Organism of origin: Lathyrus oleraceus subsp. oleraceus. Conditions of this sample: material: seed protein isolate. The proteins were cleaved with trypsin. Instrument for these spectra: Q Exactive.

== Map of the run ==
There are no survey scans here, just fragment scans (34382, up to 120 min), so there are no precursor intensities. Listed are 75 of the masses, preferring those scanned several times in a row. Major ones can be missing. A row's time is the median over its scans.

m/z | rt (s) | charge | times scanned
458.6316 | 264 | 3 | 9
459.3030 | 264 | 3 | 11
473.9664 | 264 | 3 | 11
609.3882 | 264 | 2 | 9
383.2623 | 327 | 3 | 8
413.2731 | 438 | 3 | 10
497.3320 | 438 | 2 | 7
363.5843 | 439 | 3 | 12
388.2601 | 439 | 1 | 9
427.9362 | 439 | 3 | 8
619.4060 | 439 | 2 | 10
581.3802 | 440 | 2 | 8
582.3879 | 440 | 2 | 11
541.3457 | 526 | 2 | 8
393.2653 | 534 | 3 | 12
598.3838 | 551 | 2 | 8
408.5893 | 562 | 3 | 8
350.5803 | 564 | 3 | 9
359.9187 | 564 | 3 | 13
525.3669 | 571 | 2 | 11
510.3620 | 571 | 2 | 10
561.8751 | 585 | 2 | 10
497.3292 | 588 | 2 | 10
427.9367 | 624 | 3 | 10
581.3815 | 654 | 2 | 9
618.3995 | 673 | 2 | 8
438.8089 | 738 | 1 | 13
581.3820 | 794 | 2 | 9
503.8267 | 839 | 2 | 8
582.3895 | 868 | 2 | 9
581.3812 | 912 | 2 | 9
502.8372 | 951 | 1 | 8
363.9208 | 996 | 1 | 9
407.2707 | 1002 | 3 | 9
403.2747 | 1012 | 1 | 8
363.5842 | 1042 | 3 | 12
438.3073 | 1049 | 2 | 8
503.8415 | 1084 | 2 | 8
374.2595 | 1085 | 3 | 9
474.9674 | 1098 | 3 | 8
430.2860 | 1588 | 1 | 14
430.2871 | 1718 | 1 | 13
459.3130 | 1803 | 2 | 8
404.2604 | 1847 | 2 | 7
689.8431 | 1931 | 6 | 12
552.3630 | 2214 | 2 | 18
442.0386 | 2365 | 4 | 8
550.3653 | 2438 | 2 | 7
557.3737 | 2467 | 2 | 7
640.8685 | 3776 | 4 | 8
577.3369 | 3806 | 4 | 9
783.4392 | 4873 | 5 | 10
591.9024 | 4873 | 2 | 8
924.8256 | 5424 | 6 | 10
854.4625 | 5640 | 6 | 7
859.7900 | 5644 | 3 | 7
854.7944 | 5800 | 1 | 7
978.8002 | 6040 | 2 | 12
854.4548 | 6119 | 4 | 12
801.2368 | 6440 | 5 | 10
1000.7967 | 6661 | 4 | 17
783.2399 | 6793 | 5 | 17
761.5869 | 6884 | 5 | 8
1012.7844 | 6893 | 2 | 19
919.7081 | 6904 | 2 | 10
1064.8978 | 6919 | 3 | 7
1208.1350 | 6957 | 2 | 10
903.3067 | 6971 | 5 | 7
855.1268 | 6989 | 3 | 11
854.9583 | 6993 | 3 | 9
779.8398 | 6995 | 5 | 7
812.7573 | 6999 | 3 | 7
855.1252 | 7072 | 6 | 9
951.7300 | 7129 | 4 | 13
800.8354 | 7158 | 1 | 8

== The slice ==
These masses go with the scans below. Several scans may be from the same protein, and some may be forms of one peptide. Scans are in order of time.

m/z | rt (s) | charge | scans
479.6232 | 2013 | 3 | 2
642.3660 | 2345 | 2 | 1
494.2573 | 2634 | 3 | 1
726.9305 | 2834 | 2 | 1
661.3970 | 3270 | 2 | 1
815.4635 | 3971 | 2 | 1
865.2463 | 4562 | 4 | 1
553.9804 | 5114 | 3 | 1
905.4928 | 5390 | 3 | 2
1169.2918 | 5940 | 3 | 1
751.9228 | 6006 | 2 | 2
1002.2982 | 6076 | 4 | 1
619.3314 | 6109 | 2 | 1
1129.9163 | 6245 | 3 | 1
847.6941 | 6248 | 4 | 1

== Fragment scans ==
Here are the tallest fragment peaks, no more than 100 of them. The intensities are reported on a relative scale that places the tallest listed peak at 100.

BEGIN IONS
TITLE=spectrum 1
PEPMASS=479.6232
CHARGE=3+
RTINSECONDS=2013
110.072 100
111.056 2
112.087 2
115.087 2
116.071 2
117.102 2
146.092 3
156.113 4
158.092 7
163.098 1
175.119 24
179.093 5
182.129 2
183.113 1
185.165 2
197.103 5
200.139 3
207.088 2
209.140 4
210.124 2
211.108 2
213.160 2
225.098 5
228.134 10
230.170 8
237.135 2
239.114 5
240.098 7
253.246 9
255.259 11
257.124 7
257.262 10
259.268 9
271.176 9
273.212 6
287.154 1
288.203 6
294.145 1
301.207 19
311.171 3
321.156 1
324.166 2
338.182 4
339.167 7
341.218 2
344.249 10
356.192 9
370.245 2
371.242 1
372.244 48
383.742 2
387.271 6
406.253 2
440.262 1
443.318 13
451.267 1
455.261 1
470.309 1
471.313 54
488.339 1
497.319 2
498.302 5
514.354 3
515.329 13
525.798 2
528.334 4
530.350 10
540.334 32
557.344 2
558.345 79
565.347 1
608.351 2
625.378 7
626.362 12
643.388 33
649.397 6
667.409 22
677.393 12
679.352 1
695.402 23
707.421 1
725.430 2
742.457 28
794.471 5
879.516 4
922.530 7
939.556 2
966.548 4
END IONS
Peak assignments:
- y1, 175.119
- y2, 288.203
- y3, 387.271
- y4, 515.329
- y5, 643.388
- y6, 742.457
- y7, 879.516
- y7++, 440.262
- y8, 966.548
- b1, 301.207
- b2, 372.244
- b3, 471.313
- b4, 558.345
- b5, 695.402
- b6, 794.471
- b7, 922.530
- b8++, 525.798
- y1-NH3, 158.092
- y2-NH3, 271.176
- y3-NH3, 370.245
- y4-H2O, 497.319
- y4-NH3, 498.302
- y5-NH3, 626.362
- y6-NH3, 725.430
- b4-H2O, 540.334
- b5-H2O, 677.393
- a1, 273.212
- a2, 344.249
- a3, 443.318
- a4, 530.350
- a5, 667.409
- int VL-CO, 185.165
- int SH-CO, 197.103
- int VQ-CO, 200.139
- int SH-H2O, 207.088
- int HV-CO, 209.140
- int VL, 213.160
- int SH, 225.098
- int VQ, 228.134
- int HV, 237.135
- int QQ, 257.124
- int VSH, 324.166
- int QVL, 341.218
- int VQQ, 356.192
- int VQQV, 455.261
- immonium H, 110.072
- immonium R-NH3, 112.087
- tag ion, 230.170
Rank 1: [TMT6plex]-AAVSHVQQVLR
Est. probability: 0.99
Source protein: Legumin K (LEGK, P05693)

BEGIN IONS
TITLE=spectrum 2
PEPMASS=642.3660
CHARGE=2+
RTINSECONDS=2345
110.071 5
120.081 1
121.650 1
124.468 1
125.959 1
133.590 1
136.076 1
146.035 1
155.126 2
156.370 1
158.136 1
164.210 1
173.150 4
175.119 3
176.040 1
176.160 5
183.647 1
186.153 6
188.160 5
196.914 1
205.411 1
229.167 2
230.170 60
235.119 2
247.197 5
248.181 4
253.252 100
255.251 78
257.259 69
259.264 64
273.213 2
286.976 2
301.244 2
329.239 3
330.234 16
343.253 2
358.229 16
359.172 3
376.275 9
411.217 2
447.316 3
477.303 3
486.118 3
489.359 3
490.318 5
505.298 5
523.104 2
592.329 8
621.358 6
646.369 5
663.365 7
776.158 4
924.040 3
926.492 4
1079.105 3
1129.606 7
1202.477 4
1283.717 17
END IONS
Peak assignments:
- y1, 376.275
- y2, 490.318
- y3, 621.358
- y6, 926.492
- b1, 358.229
- b2, 505.298
- b3, 592.329
- b4, 663.365
- a1, 330.234
- a2, 477.303
- precursor, 1283.717
- immonium F, 120.081
- tag ion, 230.170
Rank 1: [TMT6plex]-QFSAMNK[TMT6plex]
Est. probability: 0.90
Source protein: non-specific serine/threonine protein kinase (KIW84_020013, A0A9D4Y7X6)

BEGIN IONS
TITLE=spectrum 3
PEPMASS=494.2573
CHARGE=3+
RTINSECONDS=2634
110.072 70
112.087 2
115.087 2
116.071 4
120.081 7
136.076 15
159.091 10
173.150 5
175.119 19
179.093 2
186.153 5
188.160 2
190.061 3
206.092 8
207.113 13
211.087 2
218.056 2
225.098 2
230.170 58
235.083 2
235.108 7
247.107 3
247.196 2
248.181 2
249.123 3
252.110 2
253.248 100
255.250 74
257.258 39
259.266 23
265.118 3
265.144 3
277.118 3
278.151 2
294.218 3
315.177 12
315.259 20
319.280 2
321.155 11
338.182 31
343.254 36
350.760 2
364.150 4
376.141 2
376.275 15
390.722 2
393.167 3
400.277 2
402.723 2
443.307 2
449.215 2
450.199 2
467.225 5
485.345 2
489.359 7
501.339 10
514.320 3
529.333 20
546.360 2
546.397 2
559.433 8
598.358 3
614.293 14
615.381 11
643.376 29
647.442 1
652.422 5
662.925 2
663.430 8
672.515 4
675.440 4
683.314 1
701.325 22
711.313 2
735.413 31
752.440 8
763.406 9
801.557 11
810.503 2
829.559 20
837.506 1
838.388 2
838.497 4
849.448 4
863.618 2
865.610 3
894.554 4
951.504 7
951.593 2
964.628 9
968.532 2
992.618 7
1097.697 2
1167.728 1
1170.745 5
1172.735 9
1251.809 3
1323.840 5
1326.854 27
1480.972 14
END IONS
Peak assignments:
- y1, 175.119
- y2, 338.182
- y3, 467.225
- y4, 614.293
- y5, 701.325
- y6, 838.388
- b1, 343.254
- b2, 529.333
- b3, 643.376
- b4++, 390.722
- y2-NH3, 321.155
- y3-H2O, 449.215
- y3-NH3, 450.199
- y5-H2O, 683.314
- b4-NH3, 763.406
- a1, 315.259
- a2, 501.339
- a3, 615.381
- int SFE, 364.150
- immonium H, 110.072
- immonium R-NH3, 112.087
- immonium F, 120.081
- immonium Y, 136.076
- immonium W, 159.091
- tag ion, 230.170
Rank 1: [TMT6plex]-IWNHSFEYR
Est. probability: 0.99
Source protein: glucose-6-phosphate 1-epimerase (KIW84_014049, A0A9D5GYM1)

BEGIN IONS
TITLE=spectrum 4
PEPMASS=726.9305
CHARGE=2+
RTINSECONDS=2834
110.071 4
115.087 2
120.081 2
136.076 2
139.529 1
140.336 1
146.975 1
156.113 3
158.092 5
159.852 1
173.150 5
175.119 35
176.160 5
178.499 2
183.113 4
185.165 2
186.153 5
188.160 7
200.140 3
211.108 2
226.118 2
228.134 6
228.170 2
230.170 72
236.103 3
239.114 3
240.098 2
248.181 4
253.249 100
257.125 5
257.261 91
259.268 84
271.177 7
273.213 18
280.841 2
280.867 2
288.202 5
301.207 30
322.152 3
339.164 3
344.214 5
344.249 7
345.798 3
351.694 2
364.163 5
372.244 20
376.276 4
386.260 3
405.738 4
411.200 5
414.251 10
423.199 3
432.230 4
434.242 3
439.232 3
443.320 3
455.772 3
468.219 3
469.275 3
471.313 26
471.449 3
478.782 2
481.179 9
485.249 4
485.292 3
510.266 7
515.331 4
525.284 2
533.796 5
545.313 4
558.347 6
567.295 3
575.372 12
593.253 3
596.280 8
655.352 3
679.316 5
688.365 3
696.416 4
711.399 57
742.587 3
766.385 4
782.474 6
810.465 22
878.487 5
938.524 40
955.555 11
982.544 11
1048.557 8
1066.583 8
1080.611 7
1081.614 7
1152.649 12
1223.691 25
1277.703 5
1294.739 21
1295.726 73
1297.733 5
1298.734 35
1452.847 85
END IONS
Against scan 1, this peptide measures about 16.00 Da heavier. The peaks in common include that scan's b1, b2, b3, b4, y1, y2 and y4. Moved by the same mass, divided by the ion's charge: that scan's b5 to 711.399, b6 to 810.465, b7 to 938.524, b8++ to 533.796, y8 to 982.544.
Peak assignments:
- y1, 175.119
- y2, 288.202
- y4, 515.331
- y8, 982.544
- y9, 1081.614
- y10, 1152.649
- b1, 301.207
- b2, 372.244
- b3, 471.313
- b4, 558.347
- b5, 711.399
- b6, 810.465
- b6++, 405.738
- b7, 938.524
- b8, 1066.583
- b8++, 533.796
- y1-NH3, 158.092
- y2-NH3, 271.177
- y7-NH3, 878.487
- b8-NH3++, 525.284
- a1, 273.213
- a2, 344.249
- a3, 443.320
- a6, 782.474
- precursor, 1452.847
- int AVSH[Oxidation], 411.200
- int VSH[Oxidation]V, 439.232
- int SH[Oxidation]VQ, 468.219
- int QQVL, 469.275
- immonium H, 110.071
- tag ion, 230.170
Rank 1: [TMT6plex]-AAVSH[Oxidation]VQQVLR
Est. probability: 0.90
Source protein: Legumin K (LEGK, P05693)

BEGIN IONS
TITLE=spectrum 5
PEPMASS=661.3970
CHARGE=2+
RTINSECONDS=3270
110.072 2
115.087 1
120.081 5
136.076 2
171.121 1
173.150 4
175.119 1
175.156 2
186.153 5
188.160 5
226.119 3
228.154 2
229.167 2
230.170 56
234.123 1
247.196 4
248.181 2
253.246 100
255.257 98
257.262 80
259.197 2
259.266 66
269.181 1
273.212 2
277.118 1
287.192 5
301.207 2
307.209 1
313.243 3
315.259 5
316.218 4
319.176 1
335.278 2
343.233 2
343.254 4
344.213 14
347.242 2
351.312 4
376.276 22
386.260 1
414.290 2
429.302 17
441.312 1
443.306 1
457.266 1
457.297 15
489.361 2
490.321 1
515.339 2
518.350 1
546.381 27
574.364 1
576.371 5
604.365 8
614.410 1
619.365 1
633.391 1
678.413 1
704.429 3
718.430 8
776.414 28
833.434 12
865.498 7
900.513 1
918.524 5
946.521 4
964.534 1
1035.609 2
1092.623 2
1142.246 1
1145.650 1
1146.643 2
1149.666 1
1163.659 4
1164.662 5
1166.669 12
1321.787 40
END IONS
Peak assignments:
- y1, 376.276
- y2, 489.361
- y3, 546.381
- y5, 718.430
- y6, 865.498
- y8, 1035.609
- b1, 287.192
- b2, 344.213
- b3, 457.297
- b4, 604.365
- b6, 776.414
- b7, 833.434
- b8, 946.521
- a1, 259.197
- a2, 316.218
- a3, 429.302
- a4, 576.371
- a8, 918.524
- precursor, 1321.787
- immonium F, 120.081
- tag ion, 230.170
Rank 1: [TMT6plex]-GGLFGDGIK[TMT6plex]
Est. probability: 0.90
Competing matches: [TMT6plex]-GGIFGDGIK[TMT6plex] (confidence 0.10)
These differ only by I and L, which have the same mass.
Source protein: Glutathione peroxidase (KIW84_070882, A0A9D4ZU59)

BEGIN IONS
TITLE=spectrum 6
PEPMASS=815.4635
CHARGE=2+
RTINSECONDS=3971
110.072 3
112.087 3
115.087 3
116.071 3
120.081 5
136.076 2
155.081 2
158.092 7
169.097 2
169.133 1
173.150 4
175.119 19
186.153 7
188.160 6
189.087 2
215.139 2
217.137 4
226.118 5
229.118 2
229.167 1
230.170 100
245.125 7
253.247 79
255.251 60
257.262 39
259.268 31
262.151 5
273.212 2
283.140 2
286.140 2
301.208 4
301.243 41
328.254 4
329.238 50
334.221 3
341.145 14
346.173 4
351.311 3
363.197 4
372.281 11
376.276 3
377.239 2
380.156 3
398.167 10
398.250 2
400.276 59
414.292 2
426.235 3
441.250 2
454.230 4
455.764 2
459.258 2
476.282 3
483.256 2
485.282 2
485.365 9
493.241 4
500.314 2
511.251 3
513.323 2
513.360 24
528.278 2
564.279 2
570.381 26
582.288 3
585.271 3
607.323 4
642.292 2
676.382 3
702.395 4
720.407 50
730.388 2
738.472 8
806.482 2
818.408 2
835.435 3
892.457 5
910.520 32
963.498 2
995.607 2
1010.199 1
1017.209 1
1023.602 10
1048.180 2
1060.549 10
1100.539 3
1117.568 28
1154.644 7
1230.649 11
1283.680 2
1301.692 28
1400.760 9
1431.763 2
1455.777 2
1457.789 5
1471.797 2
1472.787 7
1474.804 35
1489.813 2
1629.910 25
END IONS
Peak assignments:
- y1, 175.119
- y2, 262.151
- y3, 363.197
- y4, 476.282
- y5, 607.323
- y6, 720.407
- y7, 835.435
- y8, 892.457
- y9, 963.498
- y10, 1060.549
- y11, 1117.568
- y12, 1230.649
- y13, 1301.692
- b1, 329.238
- b2, 400.276
- b3, 513.360
- b4, 570.381
- b6, 738.472
- b8, 910.520
- b9, 1023.602
- b10, 1154.644
- y1-NH3, 158.092
- y2-NH3, 245.125
- y3-NH3, 346.173
- y4-NH3, 459.258
- y6-H2O, 702.395
- y7-NH3, 818.408
- y11-NH3, 1100.539
- y13-H2O, 1283.680
- a1, 301.243
- a2, 372.281
- a3, 485.365
- a9, 995.607
- precursor, 1629.910
- int GP, 155.081
- int PA, 169.097
- int TS, 189.087
- int LT, 215.139
- int GPA, 226.118
- int DL, 229.118
- int GPAG, 283.140
- int GDL, 286.140
- int PAGD, 341.145
- int PAGDL, 454.230
- int PAGDLM, 585.271
- immonium R-NH3, 112.087
- tag ion, 230.170
Rank 1: [TMT6plex]-VALGPAGDLMLTSR
Est. probability: 0.99
Source protein: glucose-6-phosphate 1-epimerase (KIW84_014049, A0A9D5GYM1)

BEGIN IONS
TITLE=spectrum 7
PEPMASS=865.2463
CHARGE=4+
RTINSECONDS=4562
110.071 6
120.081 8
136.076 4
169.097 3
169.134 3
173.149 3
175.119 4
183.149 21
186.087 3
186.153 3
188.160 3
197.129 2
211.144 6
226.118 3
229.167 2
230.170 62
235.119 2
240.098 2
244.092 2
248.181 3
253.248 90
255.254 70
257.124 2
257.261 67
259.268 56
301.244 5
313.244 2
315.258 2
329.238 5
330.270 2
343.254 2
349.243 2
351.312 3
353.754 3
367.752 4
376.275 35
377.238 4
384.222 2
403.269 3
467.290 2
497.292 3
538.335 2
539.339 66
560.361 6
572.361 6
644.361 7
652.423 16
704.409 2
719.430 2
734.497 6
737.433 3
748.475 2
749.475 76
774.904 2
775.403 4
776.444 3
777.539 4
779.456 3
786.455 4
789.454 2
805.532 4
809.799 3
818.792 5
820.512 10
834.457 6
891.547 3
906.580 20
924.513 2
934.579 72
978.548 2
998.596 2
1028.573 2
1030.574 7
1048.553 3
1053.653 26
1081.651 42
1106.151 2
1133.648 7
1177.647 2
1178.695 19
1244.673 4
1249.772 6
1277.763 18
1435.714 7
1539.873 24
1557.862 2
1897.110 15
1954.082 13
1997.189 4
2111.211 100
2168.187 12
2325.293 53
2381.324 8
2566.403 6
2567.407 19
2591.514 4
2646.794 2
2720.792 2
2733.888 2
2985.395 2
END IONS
Peak assignments:
- y1, 376.275
- y2, 539.339
- y3, 652.423
- y4, 749.475
- y5, 820.512
- y6, 891.547
- y9, 1133.648
- b1, 377.238
- b2, 734.497
- b2++, 367.752
- b3, 805.532
- b3++, 403.269
- b4, 934.579
- b5, 1081.651
- b6, 1178.695
- b7, 1277.763
- b9, 1539.873
- b10, 1897.110
- b11++, 998.596
- b12, 2111.211
- b12+++, 704.409
- b13+++, 737.433
- b14, 2325.293
- b17, 2567.407
- a1, 349.243
- a3, 777.539
- a4, 906.580
- a5, 1053.653
- a7, 1249.772
- int AP, 169.097
- int PV-CO, 169.134
- int PI-CO, 183.149
- int AN, 186.087
- int PV, 197.129
- int PI, 211.144
- int N[Deamidated]GA, 244.092
- int ANA, 257.124
- int DK[TMT6plex]V, 572.361
- int VFDK[TMT6plex], 719.430
- immonium F, 120.081
- immonium Y, 136.076
- tag ion, 230.170
Rank 1: [TMT6plex]-FK[TMT6plex]AEFPVFDK[TMT6plex]VDVN[Deamidated]GANAAPIYK[TMT6plex]
Est. probability: 0.80
Competing matches: [TMT6plex]-FK[TMT6plex]AEFPVFDK[TMT6plex]VDVNGANAAPIYK[TMT6plex] via the M+1 peak (confidence 0.15)
Either deamidation, or the instrument picked a heavier isotope.
Source protein: Glutathione peroxidase (KIW84_070882, A0A9D4ZU59)

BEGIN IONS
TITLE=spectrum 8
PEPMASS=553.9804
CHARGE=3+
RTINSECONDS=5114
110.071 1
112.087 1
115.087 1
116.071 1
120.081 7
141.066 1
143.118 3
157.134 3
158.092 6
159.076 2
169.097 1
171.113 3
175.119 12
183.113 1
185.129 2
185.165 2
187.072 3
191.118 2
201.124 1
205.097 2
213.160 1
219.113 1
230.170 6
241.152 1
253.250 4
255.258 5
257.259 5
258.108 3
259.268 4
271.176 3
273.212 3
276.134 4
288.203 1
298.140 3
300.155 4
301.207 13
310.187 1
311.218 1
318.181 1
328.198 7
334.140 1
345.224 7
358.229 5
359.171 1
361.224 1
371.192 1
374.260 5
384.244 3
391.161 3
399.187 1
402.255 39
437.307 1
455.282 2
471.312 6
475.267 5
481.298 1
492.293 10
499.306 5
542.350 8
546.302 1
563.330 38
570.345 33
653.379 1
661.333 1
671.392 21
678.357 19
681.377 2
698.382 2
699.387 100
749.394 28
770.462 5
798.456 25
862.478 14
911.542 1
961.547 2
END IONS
Peak assignments:
- y1, 175.119
- y2, 288.203
- y3, 345.224
- y4, 492.293
- y5, 563.330
- y6, 678.357
- y7, 749.394
- y8, 862.478
- y9, 961.547
- b1, 301.207
- b2, 402.255
- b3, 499.306
- b4, 570.345
- b5, 699.387
- b6, 798.456
- b7, 911.542
- y1-NH3, 158.092
- y2-NH3, 271.176
- y3-NH3, 328.198
- y4-NH3, 475.267
- y5-NH3, 546.302
- y6-NH3, 661.333
- b2-H2O, 384.244
- b3-H2O, 481.298
- b5-H2O, 681.377
- a1, 273.212
- a2, 374.260
- a3, 471.312
- a4, 542.350
- a5, 671.392
- a6, 770.462
- int GL-CO, 143.118
- int LA-CO, 157.134
- int AN[Deamidated]-CO, 159.076
- int PA, 169.097
- int GL, 171.113
- int LA, 185.129
- int VL-CO, 185.165
- int AN[Deamidated], 187.072
- int AF-CO, 191.118
- int FG, 205.097
- int VL, 213.160
- int AF, 219.113
- int AN[Deamidated]A, 258.108
- int AFG, 276.134
- int PAE, 298.140
- int AEV, 300.155
- int FGL, 318.181
- int N[Deamidated]AF, 334.140
- int LAN[Deamidated]A, 371.192
- int N[Deamidated]AFG, 391.161
- int TPAE, 399.187
- immonium R-NH3, 112.087
- immonium F, 120.081
- tag ion, 230.170
Rank 1: [TMT6plex]-ATPAEVLAN[Deamidated]AFGLR
Est. probability: 0.99
Source protein: Legumin K (LEGK, P05693)

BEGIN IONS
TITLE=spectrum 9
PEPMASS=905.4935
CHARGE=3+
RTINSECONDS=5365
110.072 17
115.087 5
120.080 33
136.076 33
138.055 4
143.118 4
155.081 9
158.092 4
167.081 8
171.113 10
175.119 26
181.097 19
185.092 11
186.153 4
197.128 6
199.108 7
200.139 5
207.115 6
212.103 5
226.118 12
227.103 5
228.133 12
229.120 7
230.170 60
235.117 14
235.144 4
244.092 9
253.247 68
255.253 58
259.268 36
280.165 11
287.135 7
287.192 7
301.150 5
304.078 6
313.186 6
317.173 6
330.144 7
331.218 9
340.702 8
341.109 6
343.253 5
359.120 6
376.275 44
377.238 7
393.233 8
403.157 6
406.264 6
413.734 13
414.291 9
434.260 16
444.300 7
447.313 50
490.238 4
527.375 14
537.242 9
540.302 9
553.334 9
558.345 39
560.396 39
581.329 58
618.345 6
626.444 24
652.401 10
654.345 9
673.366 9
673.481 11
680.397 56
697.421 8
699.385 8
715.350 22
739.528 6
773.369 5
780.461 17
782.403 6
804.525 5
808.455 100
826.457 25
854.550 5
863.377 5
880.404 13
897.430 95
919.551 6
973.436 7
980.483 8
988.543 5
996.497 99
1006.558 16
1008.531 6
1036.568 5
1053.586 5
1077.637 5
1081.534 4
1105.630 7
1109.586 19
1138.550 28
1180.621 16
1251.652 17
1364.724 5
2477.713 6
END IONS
Peak assignments:
- y1, 175.119
- y9, 980.483
- y10, 1081.534
- y11, 1138.550
- y13, 1364.724
- b1, 377.238
- b2, 540.302
- b3, 654.345
- b4, 782.403
- b5, 897.430
- b6, 996.497
- b7, 1109.586
- b8, 1180.621
- b9, 1251.652
- y1-NH3, 158.092
- y2-NH3, 287.135
- b5-NH3, 880.404
- immonium F, 120.080
- immonium Y, 136.076
- tag ion, 230.170
Rank 1: [TMT6plex]-FYNQDVIAAVILGTGTNAAYVER
Est. probability: 0.90
Source protein: Phosphotransferase (KIW84_070475, A0A9D4VGX1)
Likely co-fragmented peptide: [TMT6plex]-GFFVQPTVFSNVQDDMLIAK[TMT6plex], 3+, precursor 905.49. Ions: y1 376.275, b2 434.260, y2 447.313, y3 560.396, b3 581.329, y4 673.481, b4 680.397, y5 804.525, b5 808.455, y6 919.551, b7 1006.558, b8 1105.630

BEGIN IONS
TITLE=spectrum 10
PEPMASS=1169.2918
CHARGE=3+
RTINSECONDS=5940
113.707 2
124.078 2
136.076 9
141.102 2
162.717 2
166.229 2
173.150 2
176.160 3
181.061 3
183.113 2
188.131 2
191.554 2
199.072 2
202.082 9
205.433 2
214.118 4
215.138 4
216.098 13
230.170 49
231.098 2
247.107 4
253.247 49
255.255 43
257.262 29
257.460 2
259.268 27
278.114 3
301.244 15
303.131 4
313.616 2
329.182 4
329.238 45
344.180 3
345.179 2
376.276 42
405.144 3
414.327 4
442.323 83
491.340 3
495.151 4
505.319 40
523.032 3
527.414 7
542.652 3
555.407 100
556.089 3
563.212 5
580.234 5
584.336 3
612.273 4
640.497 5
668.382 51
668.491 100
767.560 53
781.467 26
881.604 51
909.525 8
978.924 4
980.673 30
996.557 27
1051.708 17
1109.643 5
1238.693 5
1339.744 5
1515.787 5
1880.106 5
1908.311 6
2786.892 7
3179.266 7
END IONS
Peak assignments:
- y1, 376.276
- y2, 505.319
- y3, 668.382
- y4, 781.467
- y5, 909.525
- y6, 996.557
- y7, 1109.643
- y8, 1238.693
- b1, 329.238
- b2, 442.323
- b3, 555.407
- b4, 668.491
- b5, 767.560
- b6, 881.604
- b7, 980.673
- b8, 1051.708
- a1, 301.244
- a2, 414.327
- a3, 527.414
- a4, 640.497
- int NS, 202.082
- int VN, 214.118
- int LT, 215.138
- int SQ, 216.098
- int TE, 231.098
- int NY, 278.114
- int TNS, 303.131
- int LTN, 329.182
- int TEL, 344.180
- immonium Y, 136.076
- tag ion, 230.170
Rank 1: [+229.1629]-VLIIVNVASQC[+45.9877]GLTNSNYTELSQLYEK[+229.1629] via the M+2 peak
Est. probability: 0.75
Competing matches: [+229.1629]-VLIIVNVASQC[+45.9877]GLTN[+0.9840]SNYTELSQLYEK[+229.1629] via the M+1 peak (confidence 0.05); [+229.1629]-VLIIVNVASQC[+45.9877]GLTNSN[+0.9840]YTELSQLYEK[+229.1629] via the M+1 peak (confidence 0.05)
Either deamidation, or the instrument picked a heavier isotope.
Source protein: Glutathione peroxidase (KIW84_070882, A0A9D4ZU59)

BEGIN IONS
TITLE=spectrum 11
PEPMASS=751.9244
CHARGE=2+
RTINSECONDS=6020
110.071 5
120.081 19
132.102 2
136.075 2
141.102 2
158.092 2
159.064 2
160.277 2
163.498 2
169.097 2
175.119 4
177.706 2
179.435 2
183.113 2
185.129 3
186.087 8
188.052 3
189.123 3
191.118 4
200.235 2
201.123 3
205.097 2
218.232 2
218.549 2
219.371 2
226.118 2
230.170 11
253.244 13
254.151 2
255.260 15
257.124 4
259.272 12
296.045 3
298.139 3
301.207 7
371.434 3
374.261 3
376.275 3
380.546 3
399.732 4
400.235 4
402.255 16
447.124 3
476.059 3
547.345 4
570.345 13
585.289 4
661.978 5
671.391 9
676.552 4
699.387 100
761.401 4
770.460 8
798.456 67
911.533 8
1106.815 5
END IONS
Against scan 8, this peptide measures about 157.09 Da lighter. Shared peaks include that scan's b1, b2, b4, b5, b6 and b7.
Peak assignments:
- y1, 132.102
- y2, 189.123
- b1, 301.207
- b2, 402.255
- b4, 570.345
- b5, 699.387
- b6, 798.456
- b7, 911.533
- a2, 374.261
- a5, 671.391
- a6, 770.460
- int PA-CO, 141.102
- int AN-CO, 158.092
- int PA, 169.097
- int LA, 185.129
- int AN, 186.087
- int FG, 205.097
- int ANA, 257.124
- int PAE, 298.139
- immonium F, 120.081
- tag ion, 230.170
Rank 1: [TMT6plex]-ATPAEVLANAFGL
Est. probability: 0.99
Source protein: Legumin K (LEGK, P05693)

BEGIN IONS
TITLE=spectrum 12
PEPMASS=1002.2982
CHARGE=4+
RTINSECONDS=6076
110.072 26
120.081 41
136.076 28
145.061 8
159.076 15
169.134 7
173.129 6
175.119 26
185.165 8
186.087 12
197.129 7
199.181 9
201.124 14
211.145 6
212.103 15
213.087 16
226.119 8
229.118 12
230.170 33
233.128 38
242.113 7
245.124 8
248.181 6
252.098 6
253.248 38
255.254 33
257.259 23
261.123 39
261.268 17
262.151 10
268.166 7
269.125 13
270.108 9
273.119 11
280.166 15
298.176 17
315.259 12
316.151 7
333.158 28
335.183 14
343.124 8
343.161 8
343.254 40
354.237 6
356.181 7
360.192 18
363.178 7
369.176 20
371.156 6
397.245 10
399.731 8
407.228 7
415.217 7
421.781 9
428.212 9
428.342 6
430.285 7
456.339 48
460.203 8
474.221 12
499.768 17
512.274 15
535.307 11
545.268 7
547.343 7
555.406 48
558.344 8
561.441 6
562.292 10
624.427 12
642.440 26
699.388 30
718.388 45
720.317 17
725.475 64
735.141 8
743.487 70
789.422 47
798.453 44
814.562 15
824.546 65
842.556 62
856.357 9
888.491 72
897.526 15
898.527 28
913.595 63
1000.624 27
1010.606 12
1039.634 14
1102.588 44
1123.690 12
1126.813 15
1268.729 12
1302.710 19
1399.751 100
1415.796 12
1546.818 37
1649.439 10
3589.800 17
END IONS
Peak assignments:
- y1, 175.119
- y2, 262.151
- y5, 562.292
- y7, 718.388
- y8, 789.422
- y9, 888.491
- y11, 1102.588
- y13, 1302.710
- y14, 1399.751
- y15, 1546.818
- b1, 343.254
- b2, 456.339
- b3, 555.406
- b4, 642.440
- b5, 743.487
- b6, 842.556
- b7, 913.595
- b8, 1000.624
- b12, 1415.796
- y2-NH3, 245.124
- y5-NH3, 545.268
- b4-H2O, 624.427
- b5-H2O, 725.475
- b6-H2O, 824.546
- b9-H2O, 1039.634
- a1, 315.259
- a2, 428.342
- a6, 814.562
- int SG, 145.061
- int AS, 159.076
- int TV-CO, 173.129
- int GQ, 186.087
- int TV, 201.124
- int DL, 229.118
- int PY-CO, 233.128
- int PY, 261.123
- int SGQ, 273.119
- int PSI-H2O, 280.166
- int PSI, 298.176
- int SDL, 316.151
- int DVAG, 343.161
- int PYV, 360.192
- int PSIV, 397.245
- int SDLV, 415.217
- int PSIVD, 512.274
- immonium F, 120.081
- immonium Y, 136.076
- tag ion, 230.170
Rank 1: [TMT6plex]-LIVSTVASGQTEPYVGTSDLVLFPSIVDVAGVNSVSR
Est. probability: 0.99
Source protein: ToMV susceptible protein tm-1(GCR26) (KIW84_042900, A0A9D4XC46)

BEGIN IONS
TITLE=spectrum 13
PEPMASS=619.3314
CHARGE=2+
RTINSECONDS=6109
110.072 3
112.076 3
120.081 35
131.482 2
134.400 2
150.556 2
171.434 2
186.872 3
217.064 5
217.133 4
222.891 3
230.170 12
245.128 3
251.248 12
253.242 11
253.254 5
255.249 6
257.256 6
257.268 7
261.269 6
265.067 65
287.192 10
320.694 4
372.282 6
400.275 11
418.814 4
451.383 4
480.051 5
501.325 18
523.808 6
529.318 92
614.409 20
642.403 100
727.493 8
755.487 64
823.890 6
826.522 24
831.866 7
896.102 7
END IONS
Peak assignments:
- y2, 265.067
- b1, 287.192
- b2, 400.275
- b3, 529.318
- b4, 642.403
- b5, 755.487
- b6, 826.522
- a2, 372.282
- a3, 501.325
- a4, 614.409
- a5, 727.493
- int FP-CO, 217.133
- int FP, 245.128
- immonium F, 120.081
- tag ion, 230.170
Rank 1: [+229.1629]-GLEILAFPC[+45.9877]
Est. probability: 0.85
Source protein: Glutathione peroxidase (KIW84_070882, A0A9D4ZU59)

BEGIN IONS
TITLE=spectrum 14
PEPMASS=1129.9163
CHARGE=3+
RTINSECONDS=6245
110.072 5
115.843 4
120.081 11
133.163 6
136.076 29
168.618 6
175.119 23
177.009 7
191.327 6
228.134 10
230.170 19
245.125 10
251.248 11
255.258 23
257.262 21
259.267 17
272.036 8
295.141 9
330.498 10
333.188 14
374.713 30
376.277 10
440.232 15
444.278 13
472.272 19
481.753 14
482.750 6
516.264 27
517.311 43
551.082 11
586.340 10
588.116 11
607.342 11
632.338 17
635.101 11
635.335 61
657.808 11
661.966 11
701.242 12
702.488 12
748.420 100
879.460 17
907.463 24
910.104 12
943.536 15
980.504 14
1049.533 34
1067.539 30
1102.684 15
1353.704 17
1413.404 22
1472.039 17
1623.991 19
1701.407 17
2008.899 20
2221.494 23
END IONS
Peak assignments:
- y1, 175.119
- y3, 333.188
- y5, 517.311
- y6, 632.338
- y8, 907.463
- b3, 472.272
- b4, 635.335
- b5, 748.420
- b6, 879.460
- b7, 980.504
- b8, 1067.539
- y2-NH3, 245.125
- b8-H2O, 1049.533
- a3, 444.278
- a4, 607.342
- int NL, 228.134
- immonium F, 120.081
- immonium Y, 136.076
- tag ion, 230.170
Rank 1: [TMT6plex]-GGQYLMTSIVLGGYQLEDNLVQFDLAASR
Est. probability: 0.90
Source protein: GLC7-interacting protein 2 (KIW84_061702, A0A9D4W6E2)

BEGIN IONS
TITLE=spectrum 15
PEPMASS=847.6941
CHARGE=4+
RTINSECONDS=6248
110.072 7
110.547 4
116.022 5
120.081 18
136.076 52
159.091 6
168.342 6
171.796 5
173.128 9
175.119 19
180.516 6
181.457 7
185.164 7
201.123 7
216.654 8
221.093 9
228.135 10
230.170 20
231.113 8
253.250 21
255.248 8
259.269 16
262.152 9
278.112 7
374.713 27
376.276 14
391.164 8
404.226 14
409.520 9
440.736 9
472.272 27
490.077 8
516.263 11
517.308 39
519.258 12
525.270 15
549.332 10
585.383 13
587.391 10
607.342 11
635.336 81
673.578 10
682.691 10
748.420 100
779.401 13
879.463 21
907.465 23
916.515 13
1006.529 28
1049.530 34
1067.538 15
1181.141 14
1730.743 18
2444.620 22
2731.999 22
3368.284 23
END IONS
Same neutral mass as scan 14, in a different charge state and at about the same time. Recurring here: that scan's b3, b4, b5, b6, b8, y1, y5 and y8.
Peak assignments:
- y1, 175.119
- y2, 262.152
- y4, 404.226
- y5, 517.308
- y7, 779.401
- y8, 907.465
- y9, 1006.529
- b3, 472.272
- b4, 635.336
- b5, 748.420
- b6, 879.463
- b8, 1067.538
- b8-H2O, 1049.530
- a4, 607.342
- int SI-CO, 173.128
- int SI, 201.123
- int GY, 221.093
- int NL, 228.135
- int GGY, 278.112
- int QFD, 391.164
- immonium F, 120.081
- immonium Y, 136.076
- tag ion, 230.170
Rank 1: [TMT6plex]-GGQYLMTSIVLGGYQLEDNLVQFDLAASR
Est. probability: 0.90
Source protein: GLC7-interacting protein 2 (KIW84_061702, A0A9D4W6E2)

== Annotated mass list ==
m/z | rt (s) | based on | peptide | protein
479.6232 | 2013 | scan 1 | [TMT6plex]-AAVSHVQQVLR | LEGK
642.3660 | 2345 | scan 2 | [TMT6plex]-QFSAMNK[TMT6plex] | non-specific serine/threonine protein kinase (A0A9D4Y7X6)
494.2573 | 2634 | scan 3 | [TMT6plex]-IWNHSFEYR | glucose-6-phosphate 1-epimerase (A0A9D5GYM1)
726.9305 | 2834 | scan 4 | [TMT6plex]-AAVSH[Oxidation]VQQVLR | LEGK
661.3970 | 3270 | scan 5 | [TMT6plex]-GGLFGDGIK[TMT6plex] | Glutathione peroxidase (A0A9D4ZU59)
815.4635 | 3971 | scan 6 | [TMT6plex]-VALGPAGDLMLTSR | glucose-6-phosphate 1-epimerase (A0A9D5GYM1)
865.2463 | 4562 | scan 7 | [TMT6plex]-FK[TMT6plex]AEFPVFDK[TMT6plex]VDVN[Deamidated]GANAAPIYK[TMT6plex] (uncertain) | Glutathione peroxidase (A0A9D4ZU59)
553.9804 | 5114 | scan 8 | [TMT6plex]-ATPAEVLAN[Deamidated]AFGLR | LEGK
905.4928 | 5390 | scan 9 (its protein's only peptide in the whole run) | [TMT6plex]-FYNQDVIAAVILGTGTNAAYVER | Phosphotransferase (A0A9D4VGX1) (rests on one peptide)
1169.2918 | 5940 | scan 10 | [+229.1629]-VLIIVNVASQC[+45.9877]GLTNSNYTELSQLYEK[+229.1629] via the M+2 peak (uncertain) | Glutathione peroxidase (A0A9D4ZU59)
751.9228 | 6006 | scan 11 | [TMT6plex]-ATPAEVLANAFGL | LEGK
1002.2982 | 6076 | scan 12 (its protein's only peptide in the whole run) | [TMT6plex]-LIVSTVASGQTEPYVGTSDLVLFPSIVDVAGVNSVSR | ToMV susceptible protein tm-1(GCR26) (A0A9D4XC46) (rests on one peptide)
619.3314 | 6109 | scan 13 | [+229.1629]-GLEILAFPC[+45.9877] | Glutathione peroxidase (A0A9D4ZU59)
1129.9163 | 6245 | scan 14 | [TMT6plex]-GGQYLMTSIVLGGYQLEDNLVQFDLAASR | GLC7-interacting protein 2 (A0A9D4W6E2)
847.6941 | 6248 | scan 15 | [TMT6plex]-GGQYLMTSIVLGGYQLEDNLVQFDLAASR | GLC7-interacting protein 2 (A0A9D4W6E2)

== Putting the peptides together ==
- Scans 1, 4, 8 and 11: 3 peptides of Legumin K (LEGK, P05693). These scans cover residues 300-324 of its 350 residues.
- Scans 3 and 6: 2 peptides of glucose-6-phosphate 1-epimerase (KIW84_014049, A0A9D5GYM1). These scans cover residues 134-142 and 145-158 of its 323 residues.
- Scans 5, 7, 10 and 13: 4 peptides of Glutathione peroxidase (KIW84_070882, A0A9D4ZU59). These scans cover residues 101-127, 132-140, 162-184 and 191-199 of its 236 residues.